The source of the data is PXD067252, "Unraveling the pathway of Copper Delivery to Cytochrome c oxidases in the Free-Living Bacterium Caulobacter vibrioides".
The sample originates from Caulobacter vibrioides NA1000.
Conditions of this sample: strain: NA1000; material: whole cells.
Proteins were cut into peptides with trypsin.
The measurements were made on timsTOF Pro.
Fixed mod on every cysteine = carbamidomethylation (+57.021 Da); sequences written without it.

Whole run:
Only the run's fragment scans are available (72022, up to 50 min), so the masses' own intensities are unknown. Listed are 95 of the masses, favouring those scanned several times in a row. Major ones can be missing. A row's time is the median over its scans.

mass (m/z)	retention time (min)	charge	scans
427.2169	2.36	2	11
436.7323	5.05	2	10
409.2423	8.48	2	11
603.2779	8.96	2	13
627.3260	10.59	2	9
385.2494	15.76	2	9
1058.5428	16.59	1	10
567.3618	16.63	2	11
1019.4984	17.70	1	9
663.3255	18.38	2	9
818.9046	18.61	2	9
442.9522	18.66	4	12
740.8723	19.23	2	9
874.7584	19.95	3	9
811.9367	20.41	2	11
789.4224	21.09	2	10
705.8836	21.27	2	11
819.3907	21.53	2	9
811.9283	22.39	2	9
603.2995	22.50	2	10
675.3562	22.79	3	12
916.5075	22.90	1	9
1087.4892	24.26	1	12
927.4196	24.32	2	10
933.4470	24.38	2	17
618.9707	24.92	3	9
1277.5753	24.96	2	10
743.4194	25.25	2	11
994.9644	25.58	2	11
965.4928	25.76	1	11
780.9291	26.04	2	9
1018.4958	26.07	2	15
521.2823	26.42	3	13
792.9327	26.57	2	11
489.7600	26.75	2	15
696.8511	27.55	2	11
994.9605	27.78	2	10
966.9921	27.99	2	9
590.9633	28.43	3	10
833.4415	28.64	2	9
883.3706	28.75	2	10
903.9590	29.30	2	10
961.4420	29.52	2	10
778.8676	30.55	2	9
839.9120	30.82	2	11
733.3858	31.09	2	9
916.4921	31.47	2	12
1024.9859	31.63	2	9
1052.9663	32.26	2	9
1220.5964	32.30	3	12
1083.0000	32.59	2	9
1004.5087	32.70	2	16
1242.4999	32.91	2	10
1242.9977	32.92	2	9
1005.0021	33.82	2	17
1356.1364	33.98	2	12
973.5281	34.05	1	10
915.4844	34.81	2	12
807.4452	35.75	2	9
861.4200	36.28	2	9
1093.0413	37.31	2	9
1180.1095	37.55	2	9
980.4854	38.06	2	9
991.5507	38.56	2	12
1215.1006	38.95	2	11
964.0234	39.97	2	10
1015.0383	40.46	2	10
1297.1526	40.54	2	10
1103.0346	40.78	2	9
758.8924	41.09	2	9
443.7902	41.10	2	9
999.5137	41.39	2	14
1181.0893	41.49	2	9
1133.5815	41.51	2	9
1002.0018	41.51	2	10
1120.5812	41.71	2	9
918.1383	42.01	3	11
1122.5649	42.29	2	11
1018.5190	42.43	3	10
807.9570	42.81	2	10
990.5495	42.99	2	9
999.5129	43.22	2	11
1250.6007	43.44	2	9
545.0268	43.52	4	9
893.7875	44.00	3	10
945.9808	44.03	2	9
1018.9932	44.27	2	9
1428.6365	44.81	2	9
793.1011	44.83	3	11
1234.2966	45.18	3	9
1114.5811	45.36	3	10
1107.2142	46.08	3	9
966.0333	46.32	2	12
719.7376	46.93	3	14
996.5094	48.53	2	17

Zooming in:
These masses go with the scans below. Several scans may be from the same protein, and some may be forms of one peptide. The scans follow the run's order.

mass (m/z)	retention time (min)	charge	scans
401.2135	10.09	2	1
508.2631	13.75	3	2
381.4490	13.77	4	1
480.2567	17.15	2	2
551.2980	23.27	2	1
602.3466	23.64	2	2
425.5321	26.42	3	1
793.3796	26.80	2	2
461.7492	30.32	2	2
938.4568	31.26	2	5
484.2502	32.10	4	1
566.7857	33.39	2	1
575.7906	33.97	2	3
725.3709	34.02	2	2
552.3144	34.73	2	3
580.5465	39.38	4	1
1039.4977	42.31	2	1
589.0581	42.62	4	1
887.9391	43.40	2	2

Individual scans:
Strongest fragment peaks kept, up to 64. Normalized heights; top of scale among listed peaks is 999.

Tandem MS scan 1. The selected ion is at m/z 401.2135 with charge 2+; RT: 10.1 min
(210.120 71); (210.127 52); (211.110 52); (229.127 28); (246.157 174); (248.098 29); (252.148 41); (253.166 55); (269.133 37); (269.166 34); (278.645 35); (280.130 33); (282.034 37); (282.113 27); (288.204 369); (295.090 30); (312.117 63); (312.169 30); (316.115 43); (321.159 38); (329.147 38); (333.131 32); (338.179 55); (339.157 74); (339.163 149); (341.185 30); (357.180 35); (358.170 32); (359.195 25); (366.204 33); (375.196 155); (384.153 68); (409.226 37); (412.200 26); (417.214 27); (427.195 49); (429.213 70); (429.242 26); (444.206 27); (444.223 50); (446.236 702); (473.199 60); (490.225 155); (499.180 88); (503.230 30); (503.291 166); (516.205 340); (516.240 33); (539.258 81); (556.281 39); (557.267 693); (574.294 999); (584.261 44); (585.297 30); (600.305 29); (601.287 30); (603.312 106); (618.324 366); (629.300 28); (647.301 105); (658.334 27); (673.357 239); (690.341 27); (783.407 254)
Peptide: QVQAEAR
Confidence in the match: secure, 98%
Matched peaks: 210.127 [b2-H2O] | 211.110 [b2-NH3] | 229.127 [y2-NH3] | 246.157 [y2] | 278.645 [y5-H2O^2] | 329.147 [internal QAE] | 338.179 [b3-H2O] | 339.163 [b3-NH3] | 358.170 [y3-NH3] | 375.196 [y3] | 409.226 [b4-H2O] | 429.213 [y4-NH3] | 446.236 [y4] | 556.281 [b5] | 557.267 [y5-NH3] | 574.294 [y5] | 673.357 [y6]

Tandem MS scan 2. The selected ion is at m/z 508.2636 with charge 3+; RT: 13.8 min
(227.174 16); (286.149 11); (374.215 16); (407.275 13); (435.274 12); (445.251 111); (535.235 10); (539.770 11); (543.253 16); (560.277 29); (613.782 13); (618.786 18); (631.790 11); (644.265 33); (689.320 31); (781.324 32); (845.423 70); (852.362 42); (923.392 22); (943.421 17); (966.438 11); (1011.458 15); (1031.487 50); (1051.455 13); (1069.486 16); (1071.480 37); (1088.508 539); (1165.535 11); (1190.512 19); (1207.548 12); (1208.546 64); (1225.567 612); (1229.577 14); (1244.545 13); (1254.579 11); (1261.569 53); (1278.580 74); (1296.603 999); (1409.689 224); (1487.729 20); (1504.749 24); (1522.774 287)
Peptide: LIAHGADREDAAQR
Confidence in the match: secure, 99%
Matched peaks: 227.174 [b2] | 286.149 [y2-NH3] | 374.215 [y3] | 407.275 [a4] | 435.274 [b4] | 445.251 [y4] | 539.770 [b10^2] | 543.253 [y5-NH3] | 560.277 [y5] | 689.320 [y6] | 845.423 [y7] | 943.421 [y8-NH3] | 1031.487 [y9] | 1071.480 [y10-NH3] | 1088.508 [y10] | 1207.548 [y11-H2O] | 1208.546 [y11-NH3] | 1225.567 [y11] | 1296.603 [y12] | 1409.689 [y13] | 1522.774 [prec]

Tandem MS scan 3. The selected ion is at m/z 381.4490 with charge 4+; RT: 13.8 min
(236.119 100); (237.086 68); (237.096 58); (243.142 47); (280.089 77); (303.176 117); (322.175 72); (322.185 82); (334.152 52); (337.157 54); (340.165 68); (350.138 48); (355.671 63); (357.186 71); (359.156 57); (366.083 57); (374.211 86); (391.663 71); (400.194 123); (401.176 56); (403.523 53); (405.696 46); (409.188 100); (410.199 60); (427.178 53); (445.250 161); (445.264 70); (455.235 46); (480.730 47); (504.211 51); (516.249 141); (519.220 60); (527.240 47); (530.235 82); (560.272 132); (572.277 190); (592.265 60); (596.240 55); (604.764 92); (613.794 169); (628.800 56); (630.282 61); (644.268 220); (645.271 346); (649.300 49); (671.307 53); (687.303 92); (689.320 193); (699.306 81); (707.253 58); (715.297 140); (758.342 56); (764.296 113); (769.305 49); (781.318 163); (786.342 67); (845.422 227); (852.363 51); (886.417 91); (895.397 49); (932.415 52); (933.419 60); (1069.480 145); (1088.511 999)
Same neutral mass as scan 2, at another charge and at about the same time. Recurring here: scan 2's y3, y4, y5, y6, y7 and y10.
Peptide: LIAHGADREDAAQR
Confidence in the match: secure, 99%
Matched peaks: 303.176 [y2] | 322.185 [internal IAH] | 357.186 [y3-NH3] | 374.211 [y3] | 400.194 [internal GADR] | 401.176 [internal DRE] | 409.188 [y11^3] | 445.250 [y4] | 480.730 [y8^2] | 516.249 [y9^2] | 560.272 [y5] | 604.764 [y11-NH3^2] | 671.307 [y6-H2O] | 689.320 [y6] | 845.422 [y7] | 1088.511 [y10]

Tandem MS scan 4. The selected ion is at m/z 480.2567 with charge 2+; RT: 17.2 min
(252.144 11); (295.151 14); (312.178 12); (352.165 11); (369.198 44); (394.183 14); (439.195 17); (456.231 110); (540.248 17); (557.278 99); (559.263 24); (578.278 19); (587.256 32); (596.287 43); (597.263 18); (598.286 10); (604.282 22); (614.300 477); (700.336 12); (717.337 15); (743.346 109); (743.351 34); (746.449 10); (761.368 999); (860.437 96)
Peptide: VVFGTSGHR
Confidence in the match: secure, 99%
Matched peaks: 295.151 [y2-NH3] | 312.178 [y2] | 369.198 [y3] | 456.231 [y4] | 540.248 [y5-NH3] | 557.278 [y5] | 596.287 [y6-H2O] | 614.300 [y6] | 743.351 [y7-H2O] | 761.368 [y7] | 860.437 [y8]

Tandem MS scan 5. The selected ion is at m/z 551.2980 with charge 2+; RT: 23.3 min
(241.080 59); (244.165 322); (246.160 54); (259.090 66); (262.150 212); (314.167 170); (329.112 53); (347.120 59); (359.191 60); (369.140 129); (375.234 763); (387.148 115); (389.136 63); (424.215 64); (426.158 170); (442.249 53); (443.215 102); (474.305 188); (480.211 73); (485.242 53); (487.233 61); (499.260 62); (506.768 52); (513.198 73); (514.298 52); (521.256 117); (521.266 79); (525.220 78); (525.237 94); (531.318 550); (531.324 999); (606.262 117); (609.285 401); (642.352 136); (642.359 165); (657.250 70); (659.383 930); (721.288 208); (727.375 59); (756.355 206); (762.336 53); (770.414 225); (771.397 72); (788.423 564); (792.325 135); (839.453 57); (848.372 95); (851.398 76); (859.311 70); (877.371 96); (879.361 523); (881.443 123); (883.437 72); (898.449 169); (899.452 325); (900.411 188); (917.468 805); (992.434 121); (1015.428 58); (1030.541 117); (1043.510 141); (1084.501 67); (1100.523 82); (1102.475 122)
Peptide: ALEEQGVISR
Confidence in the match: secure, 99%
Matched peaks: 241.080 [internal EE-H2O] | 259.090 [internal EE] | 262.150 [y2] | 314.167 [b3] | 369.140 [internal EEQ-H2O] | 375.234 [y3] | 387.148 [internal EEQ] | 443.215 [b4] | 474.305 [y4] | 506.768 [y9-H2O^2] | 514.298 [y5-NH3] | 531.324 [y5] | 642.359 [y6-NH3] | 659.383 [y6] | 770.414 [y7-H2O] | 771.397 [y7-NH3] | 788.423 [y7] | 899.452 [y8-H2O] | 917.468 [y8] | 1030.541 [y9]

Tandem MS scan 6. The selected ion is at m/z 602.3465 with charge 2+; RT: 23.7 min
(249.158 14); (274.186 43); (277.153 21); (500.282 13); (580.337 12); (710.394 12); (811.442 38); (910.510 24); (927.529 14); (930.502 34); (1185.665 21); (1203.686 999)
Peptide: LYVTARPEVR
Confidence in the match: probable, 90%
Matched peaks: 249.158 [a2] | 274.186 [y2] | 277.153 [b2] | 500.282 [y4] | 710.394 [y6-NH3] | 811.442 [y7-NH3] | 910.510 [y8-NH3] | 927.529 [y8] | 930.502 [b8] | 1203.686 [prec]

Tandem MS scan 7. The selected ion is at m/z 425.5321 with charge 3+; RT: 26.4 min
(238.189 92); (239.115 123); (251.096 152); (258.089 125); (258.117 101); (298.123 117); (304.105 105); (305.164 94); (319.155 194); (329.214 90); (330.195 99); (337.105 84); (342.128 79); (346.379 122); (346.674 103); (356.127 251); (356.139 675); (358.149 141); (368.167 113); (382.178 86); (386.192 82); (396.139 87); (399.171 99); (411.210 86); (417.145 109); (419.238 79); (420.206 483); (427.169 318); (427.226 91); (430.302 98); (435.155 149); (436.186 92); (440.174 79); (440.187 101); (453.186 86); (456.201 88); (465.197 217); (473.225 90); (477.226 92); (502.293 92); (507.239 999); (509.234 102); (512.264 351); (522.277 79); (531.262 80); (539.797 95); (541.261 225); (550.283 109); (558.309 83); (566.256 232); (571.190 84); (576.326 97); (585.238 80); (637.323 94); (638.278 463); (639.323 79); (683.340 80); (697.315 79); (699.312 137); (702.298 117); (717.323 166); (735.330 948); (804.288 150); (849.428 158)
Peptide: ASMHLPMSTDGK
Confidence in the match: secure, 99%
Matched peaks: 319.155 [y3] | 356.139 [internal SMH] | 368.167 [y7^2] | 420.206 [y4] | 427.169 [b4] | 435.155 [internal MSTD] | 507.239 [y5] | 638.278 [y6] | 717.323 [y7-H2O] | 735.330 [y7]

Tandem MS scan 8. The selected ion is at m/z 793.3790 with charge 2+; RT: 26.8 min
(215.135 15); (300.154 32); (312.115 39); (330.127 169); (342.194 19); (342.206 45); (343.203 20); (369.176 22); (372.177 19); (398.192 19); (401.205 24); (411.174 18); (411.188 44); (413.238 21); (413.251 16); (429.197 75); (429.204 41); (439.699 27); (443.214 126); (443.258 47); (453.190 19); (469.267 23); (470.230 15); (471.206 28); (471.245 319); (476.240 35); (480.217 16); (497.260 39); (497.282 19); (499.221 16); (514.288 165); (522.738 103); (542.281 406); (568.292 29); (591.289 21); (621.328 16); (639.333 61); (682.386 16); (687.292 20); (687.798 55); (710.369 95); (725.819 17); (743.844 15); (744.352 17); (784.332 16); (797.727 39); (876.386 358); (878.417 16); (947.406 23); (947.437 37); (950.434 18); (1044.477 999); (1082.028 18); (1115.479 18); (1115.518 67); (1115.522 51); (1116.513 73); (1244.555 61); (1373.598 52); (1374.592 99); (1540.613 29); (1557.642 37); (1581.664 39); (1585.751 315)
Peptide: VIEEAPAPGMDEATR
Confidence in the match: secure, 99%
Matched peaks: 330.127 [internal EEA] | 369.176 [internal EAPA] | 372.177 [internal IEE] | 443.214 [internal IEEA] | 471.245 [b4] | 514.288 [a5] | 522.738 [y10^2] | 542.281 [b5] | 621.328 [b6-H2O] | 639.333 [b6] | 710.369 [b7] | 743.844 [y14^2] | 744.352 [y14^2 M+1] | 876.386 [y8] | 1044.477 [y10] | 1115.518 [y11] | 1116.513 [y11 M+1] | 1244.555 [y12] | 1373.598 [y13] | 1585.751 [prec]

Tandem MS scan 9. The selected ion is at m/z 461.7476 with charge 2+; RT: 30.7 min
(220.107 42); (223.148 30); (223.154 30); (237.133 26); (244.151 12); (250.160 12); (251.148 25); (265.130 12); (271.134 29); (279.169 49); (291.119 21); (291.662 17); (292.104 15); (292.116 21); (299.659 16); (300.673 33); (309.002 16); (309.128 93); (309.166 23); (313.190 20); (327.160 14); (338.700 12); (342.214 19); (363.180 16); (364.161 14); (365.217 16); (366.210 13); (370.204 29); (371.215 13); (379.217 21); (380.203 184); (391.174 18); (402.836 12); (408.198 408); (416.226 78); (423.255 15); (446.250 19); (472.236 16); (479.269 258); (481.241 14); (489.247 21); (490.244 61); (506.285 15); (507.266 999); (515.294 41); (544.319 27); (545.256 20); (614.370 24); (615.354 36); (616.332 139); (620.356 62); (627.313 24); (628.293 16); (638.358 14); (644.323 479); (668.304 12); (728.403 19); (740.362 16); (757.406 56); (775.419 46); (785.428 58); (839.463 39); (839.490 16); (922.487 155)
Peptide: HGNVVHLF
Confidence in the match: secure, 99%
Matched peaks: 223.154 [internal HL-CO] | 237.133 [internal VH] | 251.148 [internal HL] | 279.169 [y2] | 291.119 [b3-H2O] | 292.104 [b3-NH3] | 309.128 [b3] | 370.204 [b7-H2O^2] | 380.203 [a4] | 391.174 [b4-NH3] | 408.198 [b4] | 416.226 [y3] | 479.269 [a5] | 489.247 [b5-H2O] | 490.244 [b5-NH3] | 507.266 [b5] | 515.294 [y4] | 614.370 [y5] | 616.332 [a6] | 644.323 [b6] | 728.403 [y6] | 757.406 [b7] | 785.428 [y7] | 922.487 [prec]

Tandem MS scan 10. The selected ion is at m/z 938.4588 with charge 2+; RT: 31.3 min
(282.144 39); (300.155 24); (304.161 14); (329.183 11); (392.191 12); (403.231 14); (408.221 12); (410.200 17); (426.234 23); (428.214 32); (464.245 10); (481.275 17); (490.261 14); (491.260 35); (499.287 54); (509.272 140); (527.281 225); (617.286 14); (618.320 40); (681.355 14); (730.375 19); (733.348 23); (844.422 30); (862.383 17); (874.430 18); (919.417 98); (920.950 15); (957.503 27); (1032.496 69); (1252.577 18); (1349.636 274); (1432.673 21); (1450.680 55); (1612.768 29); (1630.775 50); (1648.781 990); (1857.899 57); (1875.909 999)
Peptide: AGVPTTPGYLGEDQSVER
Confidence in the match: secure, 99%
Matched peaks: 282.144 [internal PTT-H2O] | 300.155 [internal PTT] | 304.161 [y2] | 403.231 [y3] | 408.221 [b5-H2O] | 426.234 [b5] | 490.261 [y4] | 499.287 [a6] | 509.272 [b6-H2O] | 527.281 [b6] | 618.320 [y5] | 681.355 [b8] | 733.348 [y6] | 844.422 [b9] | 862.383 [y7] | 874.430 [y16^2] | 919.417 [y8] | 957.503 [b10] | 1032.496 [y9] | 1252.577 [y11] | 1349.636 [y12] | 1432.673 [y13-H2O] | 1450.680 [y13] | 1630.775 [y15-H2O] | 1648.781 [y15] | 1875.909 [prec]

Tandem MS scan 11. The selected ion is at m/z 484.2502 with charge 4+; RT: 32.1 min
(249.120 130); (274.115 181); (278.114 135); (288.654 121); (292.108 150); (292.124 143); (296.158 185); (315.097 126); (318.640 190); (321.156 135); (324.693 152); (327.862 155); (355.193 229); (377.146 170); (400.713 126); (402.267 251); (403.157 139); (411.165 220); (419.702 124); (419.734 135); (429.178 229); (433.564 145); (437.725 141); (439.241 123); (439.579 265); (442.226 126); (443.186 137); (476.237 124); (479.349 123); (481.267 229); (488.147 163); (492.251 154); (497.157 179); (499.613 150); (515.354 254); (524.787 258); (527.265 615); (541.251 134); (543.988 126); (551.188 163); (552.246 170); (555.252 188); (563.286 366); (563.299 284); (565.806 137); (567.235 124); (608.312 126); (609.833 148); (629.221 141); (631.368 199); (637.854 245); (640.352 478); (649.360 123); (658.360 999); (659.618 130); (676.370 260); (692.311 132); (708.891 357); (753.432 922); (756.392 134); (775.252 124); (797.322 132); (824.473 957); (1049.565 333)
Peptide: DGFTPTPAVSHAILTHNR
Confidence in the match: secure, 99%
Matched peaks: 292.124 [a3] | 296.158 [internal PTP] | 355.193 [internal PAVS] | 403.157 [b4-H2O] | 439.241 [y12^3] | 481.267 [y8^2] | 492.251 [internal PAVSH] | 524.787 [y9^2] | 527.265 [y4] | 563.286 [internal PAVSHA] | 565.806 [y10-NH3^2] | 609.833 [y11^2] | 640.352 [y5] | 649.360 [y12-H2O^2] | 658.360 [y12^2] | 708.891 [y13^2] | 753.432 [y6] | 824.473 [y7]

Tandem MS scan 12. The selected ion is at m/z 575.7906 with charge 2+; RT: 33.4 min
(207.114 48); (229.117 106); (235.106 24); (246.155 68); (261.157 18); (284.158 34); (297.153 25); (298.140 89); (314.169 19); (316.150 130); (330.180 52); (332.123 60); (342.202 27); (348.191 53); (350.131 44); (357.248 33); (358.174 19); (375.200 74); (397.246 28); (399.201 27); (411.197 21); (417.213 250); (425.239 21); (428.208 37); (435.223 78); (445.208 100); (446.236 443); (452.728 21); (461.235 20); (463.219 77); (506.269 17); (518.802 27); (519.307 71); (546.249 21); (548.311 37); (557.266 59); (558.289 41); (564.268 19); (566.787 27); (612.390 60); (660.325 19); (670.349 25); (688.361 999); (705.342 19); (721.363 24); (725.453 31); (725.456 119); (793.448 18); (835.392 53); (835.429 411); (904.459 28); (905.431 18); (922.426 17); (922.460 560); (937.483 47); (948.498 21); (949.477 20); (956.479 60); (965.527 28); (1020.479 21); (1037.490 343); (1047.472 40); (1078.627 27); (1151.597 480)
Peptide: LDSFLEAEAR
Confidence in the match: secure, 99%
Matched peaks: 207.114 [internal SF-CO] | 229.117 [b2] | 235.106 [internal SF] | 246.155 [y2] | 298.140 [b3-H2O] | 314.169 [internal LEA] | 316.150 [b3] | 330.180 [internal SFL-H2O] | 332.123 [internal DSF-H2O] | 348.191 [internal SFL] | 350.131 [internal DSF] | 358.174 [y3-NH3] | 375.200 [y3] | 435.223 [a4] | 445.208 [b4-H2O] | 446.236 [y4] | 452.728 [y8-H2O^2] | 461.235 [internal FLEA] | 463.219 [b4] | 557.266 [y5-H2O] | 558.289 [b5-H2O] | 566.787 [prec-H2O^2] | 670.349 [y6-H2O] | 688.361 [y6] | 705.342 [b6] | 835.429 [y7] | 904.459 [y8-H2O] | 905.431 [b8] | 922.460 [y8] | 1037.490 [y9]

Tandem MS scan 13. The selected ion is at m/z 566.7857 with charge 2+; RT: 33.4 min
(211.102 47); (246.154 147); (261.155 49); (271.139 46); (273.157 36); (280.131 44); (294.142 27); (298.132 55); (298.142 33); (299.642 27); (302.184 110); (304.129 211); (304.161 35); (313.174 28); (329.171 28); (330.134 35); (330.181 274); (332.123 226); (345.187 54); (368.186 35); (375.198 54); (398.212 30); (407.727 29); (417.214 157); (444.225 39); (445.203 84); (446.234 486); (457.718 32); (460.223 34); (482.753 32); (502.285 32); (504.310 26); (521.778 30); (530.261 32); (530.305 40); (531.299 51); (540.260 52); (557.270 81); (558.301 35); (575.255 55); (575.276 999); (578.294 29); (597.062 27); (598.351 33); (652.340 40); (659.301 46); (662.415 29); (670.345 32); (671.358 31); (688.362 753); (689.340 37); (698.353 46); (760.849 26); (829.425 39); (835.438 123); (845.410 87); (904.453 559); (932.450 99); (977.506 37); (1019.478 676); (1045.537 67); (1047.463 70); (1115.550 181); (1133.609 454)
Relative to scan 12, this peptide measures about 18.01 Da lighter. The peaks in common include that scan's y2, y3, y4, y6 and y7. Moved by the same mass: scan 12's b3 to 298.142, b4 to 445.203, y8 to 904.453, y9 to 1019.478.
Peptide: LDS[Dehydrated]FLEAEAR
Confidence in the match: probable, 90%
Matched peaks: 246.154 [y2] | 280.131 [b3-H2O] | 298.142 [b3] | 330.181 [internal S[Dehydrated]FL] | 332.123 [internal DS[Dehydrated]F] | 375.198 [y3] | 417.214 [a4] | 445.203 [b4] | 446.234 [y4] | 557.270 [y5-H2O] | 575.276 [y5] | 670.345 [y6-H2O] | 688.362 [y6] | 835.438 [y7] | 904.453 [y8] | 1019.478 [y9]

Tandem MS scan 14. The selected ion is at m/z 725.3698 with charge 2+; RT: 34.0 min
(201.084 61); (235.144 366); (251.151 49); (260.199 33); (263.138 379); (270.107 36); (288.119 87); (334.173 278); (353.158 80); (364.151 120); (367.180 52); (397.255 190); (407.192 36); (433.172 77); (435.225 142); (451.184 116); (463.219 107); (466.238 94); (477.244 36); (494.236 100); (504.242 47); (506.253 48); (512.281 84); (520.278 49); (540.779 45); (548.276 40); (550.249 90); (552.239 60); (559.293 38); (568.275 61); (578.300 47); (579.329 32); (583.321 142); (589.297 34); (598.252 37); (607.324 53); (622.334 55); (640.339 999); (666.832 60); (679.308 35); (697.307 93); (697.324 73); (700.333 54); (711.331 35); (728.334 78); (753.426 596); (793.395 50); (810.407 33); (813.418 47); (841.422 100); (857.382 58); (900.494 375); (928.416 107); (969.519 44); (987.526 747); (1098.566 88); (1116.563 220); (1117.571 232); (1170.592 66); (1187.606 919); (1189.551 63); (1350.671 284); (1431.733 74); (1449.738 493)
Peptide: VYAESFLGADHLK
Confidence in the match: secure, 99%
Matched peaks: 235.144 [a2] | 251.151 [internal HL] | 260.199 [y2] | 263.138 [b2] | 270.107 [internal AES-H2O] | 288.119 [internal AES] | 334.173 [b3] | 364.151 [internal YAE] | 397.255 [y3] | 435.225 [a4] | 451.184 [internal YAES] | 463.219 [b4] | 512.281 [y4] | 550.249 [b5] | 583.321 [y5] | 622.334 [y6-H2O] | 640.339 [y6] | 666.832 [y12-H2O^2] | 679.308 [b6-H2O] | 697.324 [b6] | 753.426 [y7] | 810.407 [b7] | 900.494 [y8] | 969.519 [y9-H2O] | 987.526 [y9] | 1098.566 [y10-H2O] | 1116.563 [y10] | 1117.571 [y10 M+1] | 1170.592 [y11-NH3] | 1187.606 [y11] | 1350.671 [y12] | 1449.738 [prec]

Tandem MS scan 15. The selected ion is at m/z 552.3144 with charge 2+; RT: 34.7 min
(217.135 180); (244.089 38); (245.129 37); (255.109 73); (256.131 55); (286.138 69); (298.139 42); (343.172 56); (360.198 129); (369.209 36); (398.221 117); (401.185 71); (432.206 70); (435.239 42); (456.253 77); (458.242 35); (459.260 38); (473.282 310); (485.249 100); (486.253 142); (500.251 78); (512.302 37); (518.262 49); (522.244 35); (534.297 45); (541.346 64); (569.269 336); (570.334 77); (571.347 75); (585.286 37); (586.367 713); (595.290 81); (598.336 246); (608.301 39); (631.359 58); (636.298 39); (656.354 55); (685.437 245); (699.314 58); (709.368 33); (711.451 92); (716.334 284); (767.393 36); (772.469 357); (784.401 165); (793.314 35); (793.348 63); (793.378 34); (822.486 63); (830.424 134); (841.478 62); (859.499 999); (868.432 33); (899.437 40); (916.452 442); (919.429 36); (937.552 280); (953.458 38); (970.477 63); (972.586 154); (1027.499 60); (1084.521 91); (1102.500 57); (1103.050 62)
Peptide: MLSSVLIANR
Confidence in the match: secure, 99%
Matched peaks: 217.135 [a2] | 245.129 [b2] | 343.172 [y3-NH3] | 360.198 [y3] | 401.185 [b4-H2O] | 456.253 [y4-NH3] | 473.282 [y4] | 500.251 [b5-H2O] | 518.262 [b5] | 586.367 [y5] | 631.359 [b6] | 685.437 [y6] | 772.469 [y7] | 841.478 [y8-H2O] | 859.499 [y8] | 972.586 [y9]

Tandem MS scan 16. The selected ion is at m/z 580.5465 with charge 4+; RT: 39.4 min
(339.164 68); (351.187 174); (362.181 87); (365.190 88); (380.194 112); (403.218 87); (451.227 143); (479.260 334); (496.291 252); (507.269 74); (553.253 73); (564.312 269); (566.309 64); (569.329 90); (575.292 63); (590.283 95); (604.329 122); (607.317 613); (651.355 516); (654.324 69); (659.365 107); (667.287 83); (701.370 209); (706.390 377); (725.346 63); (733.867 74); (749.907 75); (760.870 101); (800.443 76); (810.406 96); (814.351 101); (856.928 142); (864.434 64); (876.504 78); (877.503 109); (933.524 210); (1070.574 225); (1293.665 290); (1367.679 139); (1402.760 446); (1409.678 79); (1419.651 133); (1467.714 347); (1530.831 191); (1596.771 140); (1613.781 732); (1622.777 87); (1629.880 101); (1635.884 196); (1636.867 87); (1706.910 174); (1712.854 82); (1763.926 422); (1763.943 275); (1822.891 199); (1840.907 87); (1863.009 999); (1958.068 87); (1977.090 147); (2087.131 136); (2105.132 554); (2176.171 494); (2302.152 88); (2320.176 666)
Peptide: HIEVQVFGDSHGNVVHLFER
Confidence in the match: secure, 99%
Matched peaks: 351.187 [y5^2] | 362.181 [b3-H2O] | 380.194 [b3] | 403.218 [y10^3] | 451.227 [y3] | 479.260 [b4] | 564.312 [y4] | 590.283 [b5-NH3] | 604.329 [y10^2] | 607.317 [b5] | 701.370 [y5] | 706.390 [b6] | 725.346 [y13-NH3^2] | 733.867 [y13^2] | 800.443 [y6] | 856.928 [y15^2] | 1070.574 [y9] | 1409.678 [y12] | 1596.771 [y14-NH3] | 1613.781 [y14] | 1712.854 [y15] | 1822.891 [y16-H2O] | 1840.907 [y16]

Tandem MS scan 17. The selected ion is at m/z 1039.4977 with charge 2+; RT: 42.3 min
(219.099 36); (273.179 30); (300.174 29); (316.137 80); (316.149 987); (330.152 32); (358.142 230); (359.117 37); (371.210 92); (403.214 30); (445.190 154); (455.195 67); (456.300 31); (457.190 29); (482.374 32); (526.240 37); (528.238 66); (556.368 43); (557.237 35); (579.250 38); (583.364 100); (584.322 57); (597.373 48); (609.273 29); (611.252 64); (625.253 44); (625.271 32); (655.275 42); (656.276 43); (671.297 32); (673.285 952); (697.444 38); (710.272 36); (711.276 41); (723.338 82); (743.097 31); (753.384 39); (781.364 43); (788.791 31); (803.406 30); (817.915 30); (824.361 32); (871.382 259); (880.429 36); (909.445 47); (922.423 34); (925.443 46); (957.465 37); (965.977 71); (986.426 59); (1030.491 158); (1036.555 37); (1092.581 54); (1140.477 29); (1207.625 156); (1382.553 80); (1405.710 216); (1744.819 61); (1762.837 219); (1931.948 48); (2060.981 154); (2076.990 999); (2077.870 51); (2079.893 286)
Peptide: WLAVLISHDGDPTPMEPAE
Confidence in the match: secure, 99%
Matched peaks: 219.099 [y2] | 300.174 [b2] | 316.149 [y3] | 358.142 [internal PME] | 371.210 [b3] | 445.190 [y4] | 455.195 [internal PMEP] | 583.364 [b5] | 655.275 [y6-H2O] | 673.285 [y6] | 871.382 [y8] | 965.977 [b18^2] | 986.426 [y9] | 1030.491 [prec-H2O^2] | 1092.581 [b10] | 1207.625 [b11] | 1382.553 [y13] | 1405.710 [b13] | 1744.819 [b16-H2O] | 1762.837 [b16]

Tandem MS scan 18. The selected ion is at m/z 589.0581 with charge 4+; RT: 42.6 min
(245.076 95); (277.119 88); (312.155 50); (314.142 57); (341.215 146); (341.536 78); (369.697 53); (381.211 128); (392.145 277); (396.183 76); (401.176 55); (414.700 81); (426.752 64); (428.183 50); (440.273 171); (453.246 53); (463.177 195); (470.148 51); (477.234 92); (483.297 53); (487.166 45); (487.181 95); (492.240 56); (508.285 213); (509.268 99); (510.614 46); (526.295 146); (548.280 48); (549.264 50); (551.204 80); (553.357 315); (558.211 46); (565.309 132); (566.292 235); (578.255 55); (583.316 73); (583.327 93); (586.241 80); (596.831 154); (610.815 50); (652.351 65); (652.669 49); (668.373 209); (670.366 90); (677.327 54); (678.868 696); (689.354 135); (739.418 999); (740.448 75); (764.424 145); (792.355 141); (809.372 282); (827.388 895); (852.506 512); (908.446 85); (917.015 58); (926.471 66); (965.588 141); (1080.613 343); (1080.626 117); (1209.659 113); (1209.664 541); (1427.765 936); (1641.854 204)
Peptide: QLVGQGEDVAFEDILADIHKR
Confidence in the match: secure, 99%
Matched peaks: 245.076 [internal ED] | 277.119 [internal FE] | 341.215 [b3] | 381.211 [b4-NH3] | 392.145 [internal FED] | 426.752 [y7^2] | 440.273 [y3] | 483.297 [y8^2] | 508.285 [b5-H2O] | 509.268 [b5-NH3] | 526.295 [b5] | 553.357 [y4] | 565.309 [b6-H2O] | 566.292 [b6-NH3] | 583.316 [b6] | 652.669 [y17^3] | 668.373 [y5] | 678.868 [y11^2] | 739.418 [y6] | 809.372 [b8-H2O] | 827.388 [b8] | 852.506 [y7] | 908.446 [b9-H2O] | 926.471 [b9] | 965.588 [y8] | 1080.613 [y9] | 1209.659 [y10] | 1427.765 [y12] | 1641.854 [y14]

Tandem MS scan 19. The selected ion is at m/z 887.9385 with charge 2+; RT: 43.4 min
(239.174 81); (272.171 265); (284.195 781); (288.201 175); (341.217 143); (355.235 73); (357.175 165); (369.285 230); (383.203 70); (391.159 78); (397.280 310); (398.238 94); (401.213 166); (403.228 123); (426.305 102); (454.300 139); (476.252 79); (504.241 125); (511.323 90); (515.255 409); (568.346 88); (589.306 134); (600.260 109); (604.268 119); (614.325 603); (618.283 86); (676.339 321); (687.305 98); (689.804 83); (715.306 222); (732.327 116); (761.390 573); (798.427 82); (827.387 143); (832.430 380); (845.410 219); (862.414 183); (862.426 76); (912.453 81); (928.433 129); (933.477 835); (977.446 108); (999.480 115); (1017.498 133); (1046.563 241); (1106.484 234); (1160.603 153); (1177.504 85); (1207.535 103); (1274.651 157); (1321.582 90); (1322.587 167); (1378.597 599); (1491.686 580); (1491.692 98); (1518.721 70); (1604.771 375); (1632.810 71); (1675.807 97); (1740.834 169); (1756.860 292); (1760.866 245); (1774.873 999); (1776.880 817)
Peptide: VALIGGGTEDWSWDIR
Confidence in the match: secure, 99%
Matched peaks: 284.195 [b3] | 288.201 [y2] | 341.217 [internal LIGG] | 355.235 [internal ALIG] | 369.285 [a4] | 397.280 [b4] | 403.228 [y3] | 426.305 [a5] | 454.300 [b5] | 511.323 [b6] | 568.346 [b7] | 589.306 [y4] | 604.268 [y9^2] | 676.339 [y5] | 689.804 [y12^2] | 798.427 [b9] | 862.426 [y6] | 977.446 [y7] | 1106.484 [y8] | 1207.535 [y9] | 1321.582 [y11] | 1378.597 [y12] | 1491.686 [y13] | 1604.771 [y14] | 1675.807 [y15] | 1774.873 [prec]

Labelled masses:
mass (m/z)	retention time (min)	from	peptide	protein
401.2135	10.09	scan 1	QVQAEAR	Phosphoglucomutase (A0A0H3C2P3)
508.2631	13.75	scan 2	LIAHGADREDAAQR	Methylcrotonyl-CoA carboxylase biotin-containing subunit (A0A0H3C9X8)
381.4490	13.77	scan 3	LIAHGADREDAAQR	Methylcrotonyl-CoA carboxylase biotin-containing subunit (A0A0H3C9X8)
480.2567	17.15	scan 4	VVFGTSGHR	Phosphoglucomutase (A0A0H3C2P3)
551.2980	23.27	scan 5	ALEEQGVISR	AsnC-family transcriptional regulator (A0A0H3CFN2)
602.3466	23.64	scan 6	LYVTARPEVR	cmk
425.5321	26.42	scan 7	ASMHLPMSTDGK	Methylcrotonyl-CoA carboxylase biotin-containing subunit (A0A0H3C9X8)
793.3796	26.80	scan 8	VIEEAPAPGMDEATR	Methylcrotonyl-CoA carboxylase biotin-containing subunit (A0A0H3C9X8)
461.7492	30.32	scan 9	HGNVVHLF	Methylcrotonyl-CoA carboxylase biotin-containing subunit (A0A0H3C9X8)
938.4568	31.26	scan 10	AGVPTTPGYLGEDQSVER	Methylcrotonyl-CoA carboxylase biotin-containing subunit (A0A0H3C9X8)
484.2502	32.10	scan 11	DGFTPTPAVSHAILTHNR	Phosphoglucomutase (A0A0H3C2P3)
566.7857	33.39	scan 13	LDS[Dehydrated]FLEAEAR	Methylcrotonyl-CoA carboxylase biotin-containing subunit (A0A0H3C9X8)
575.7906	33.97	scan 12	LDSFLEAEAR	Methylcrotonyl-CoA carboxylase biotin-containing subunit (A0A0H3C9X8)
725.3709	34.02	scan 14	VYAESFLGADHLK	Phosphoglucomutase (A0A0H3C2P3)
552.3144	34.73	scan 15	MLSSVLIANR	Methylcrotonyl-CoA carboxylase biotin-containing subunit (A0A0H3C9X8)
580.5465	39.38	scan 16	HIEVQVFGDSHGNVVHLFER	Methylcrotonyl-CoA carboxylase biotin-containing subunit (A0A0H3C9X8)
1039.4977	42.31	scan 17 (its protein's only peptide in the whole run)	WLAVLISHDGDPTPMEPAE	Membrane permease (A0A0H3CB40) (rests on one peptide)
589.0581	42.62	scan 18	QLVGQGEDVAFEDILADIHKR	cmk
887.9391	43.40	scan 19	VALIGGGTEDWSWDIR	Methylcrotonyl-CoA carboxylase biotin-containing subunit (A0A0H3C9X8)

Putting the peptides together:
- Scans 1, 4, 11 and 14: 4 peptides of Phosphoglucomutase (CCNA_00083, A0A0H3C2P3). These scans cover residues 39-47, 114-131 and 518-537 of its 546 residues.
- Scans 2, 3, 7, 8, 9, 10, 12, 13, 15, 16 and 19: 9 peptides of Methylcrotonyl-CoA carboxylase biotin-containing subunit (CCNA_02250, A0A0H3C9X8). These scans cover residues 1-10, 126-143, 208-227, 238-252, 393-406, 470-479, 500-511 and 517-532 of its 654 residues.
- Scans 6 and 18: 2 peptides of Cytidylate kinase (cmk, B8H6A7). These scans cover residues 129-138 and 145-165 of its 213 residues.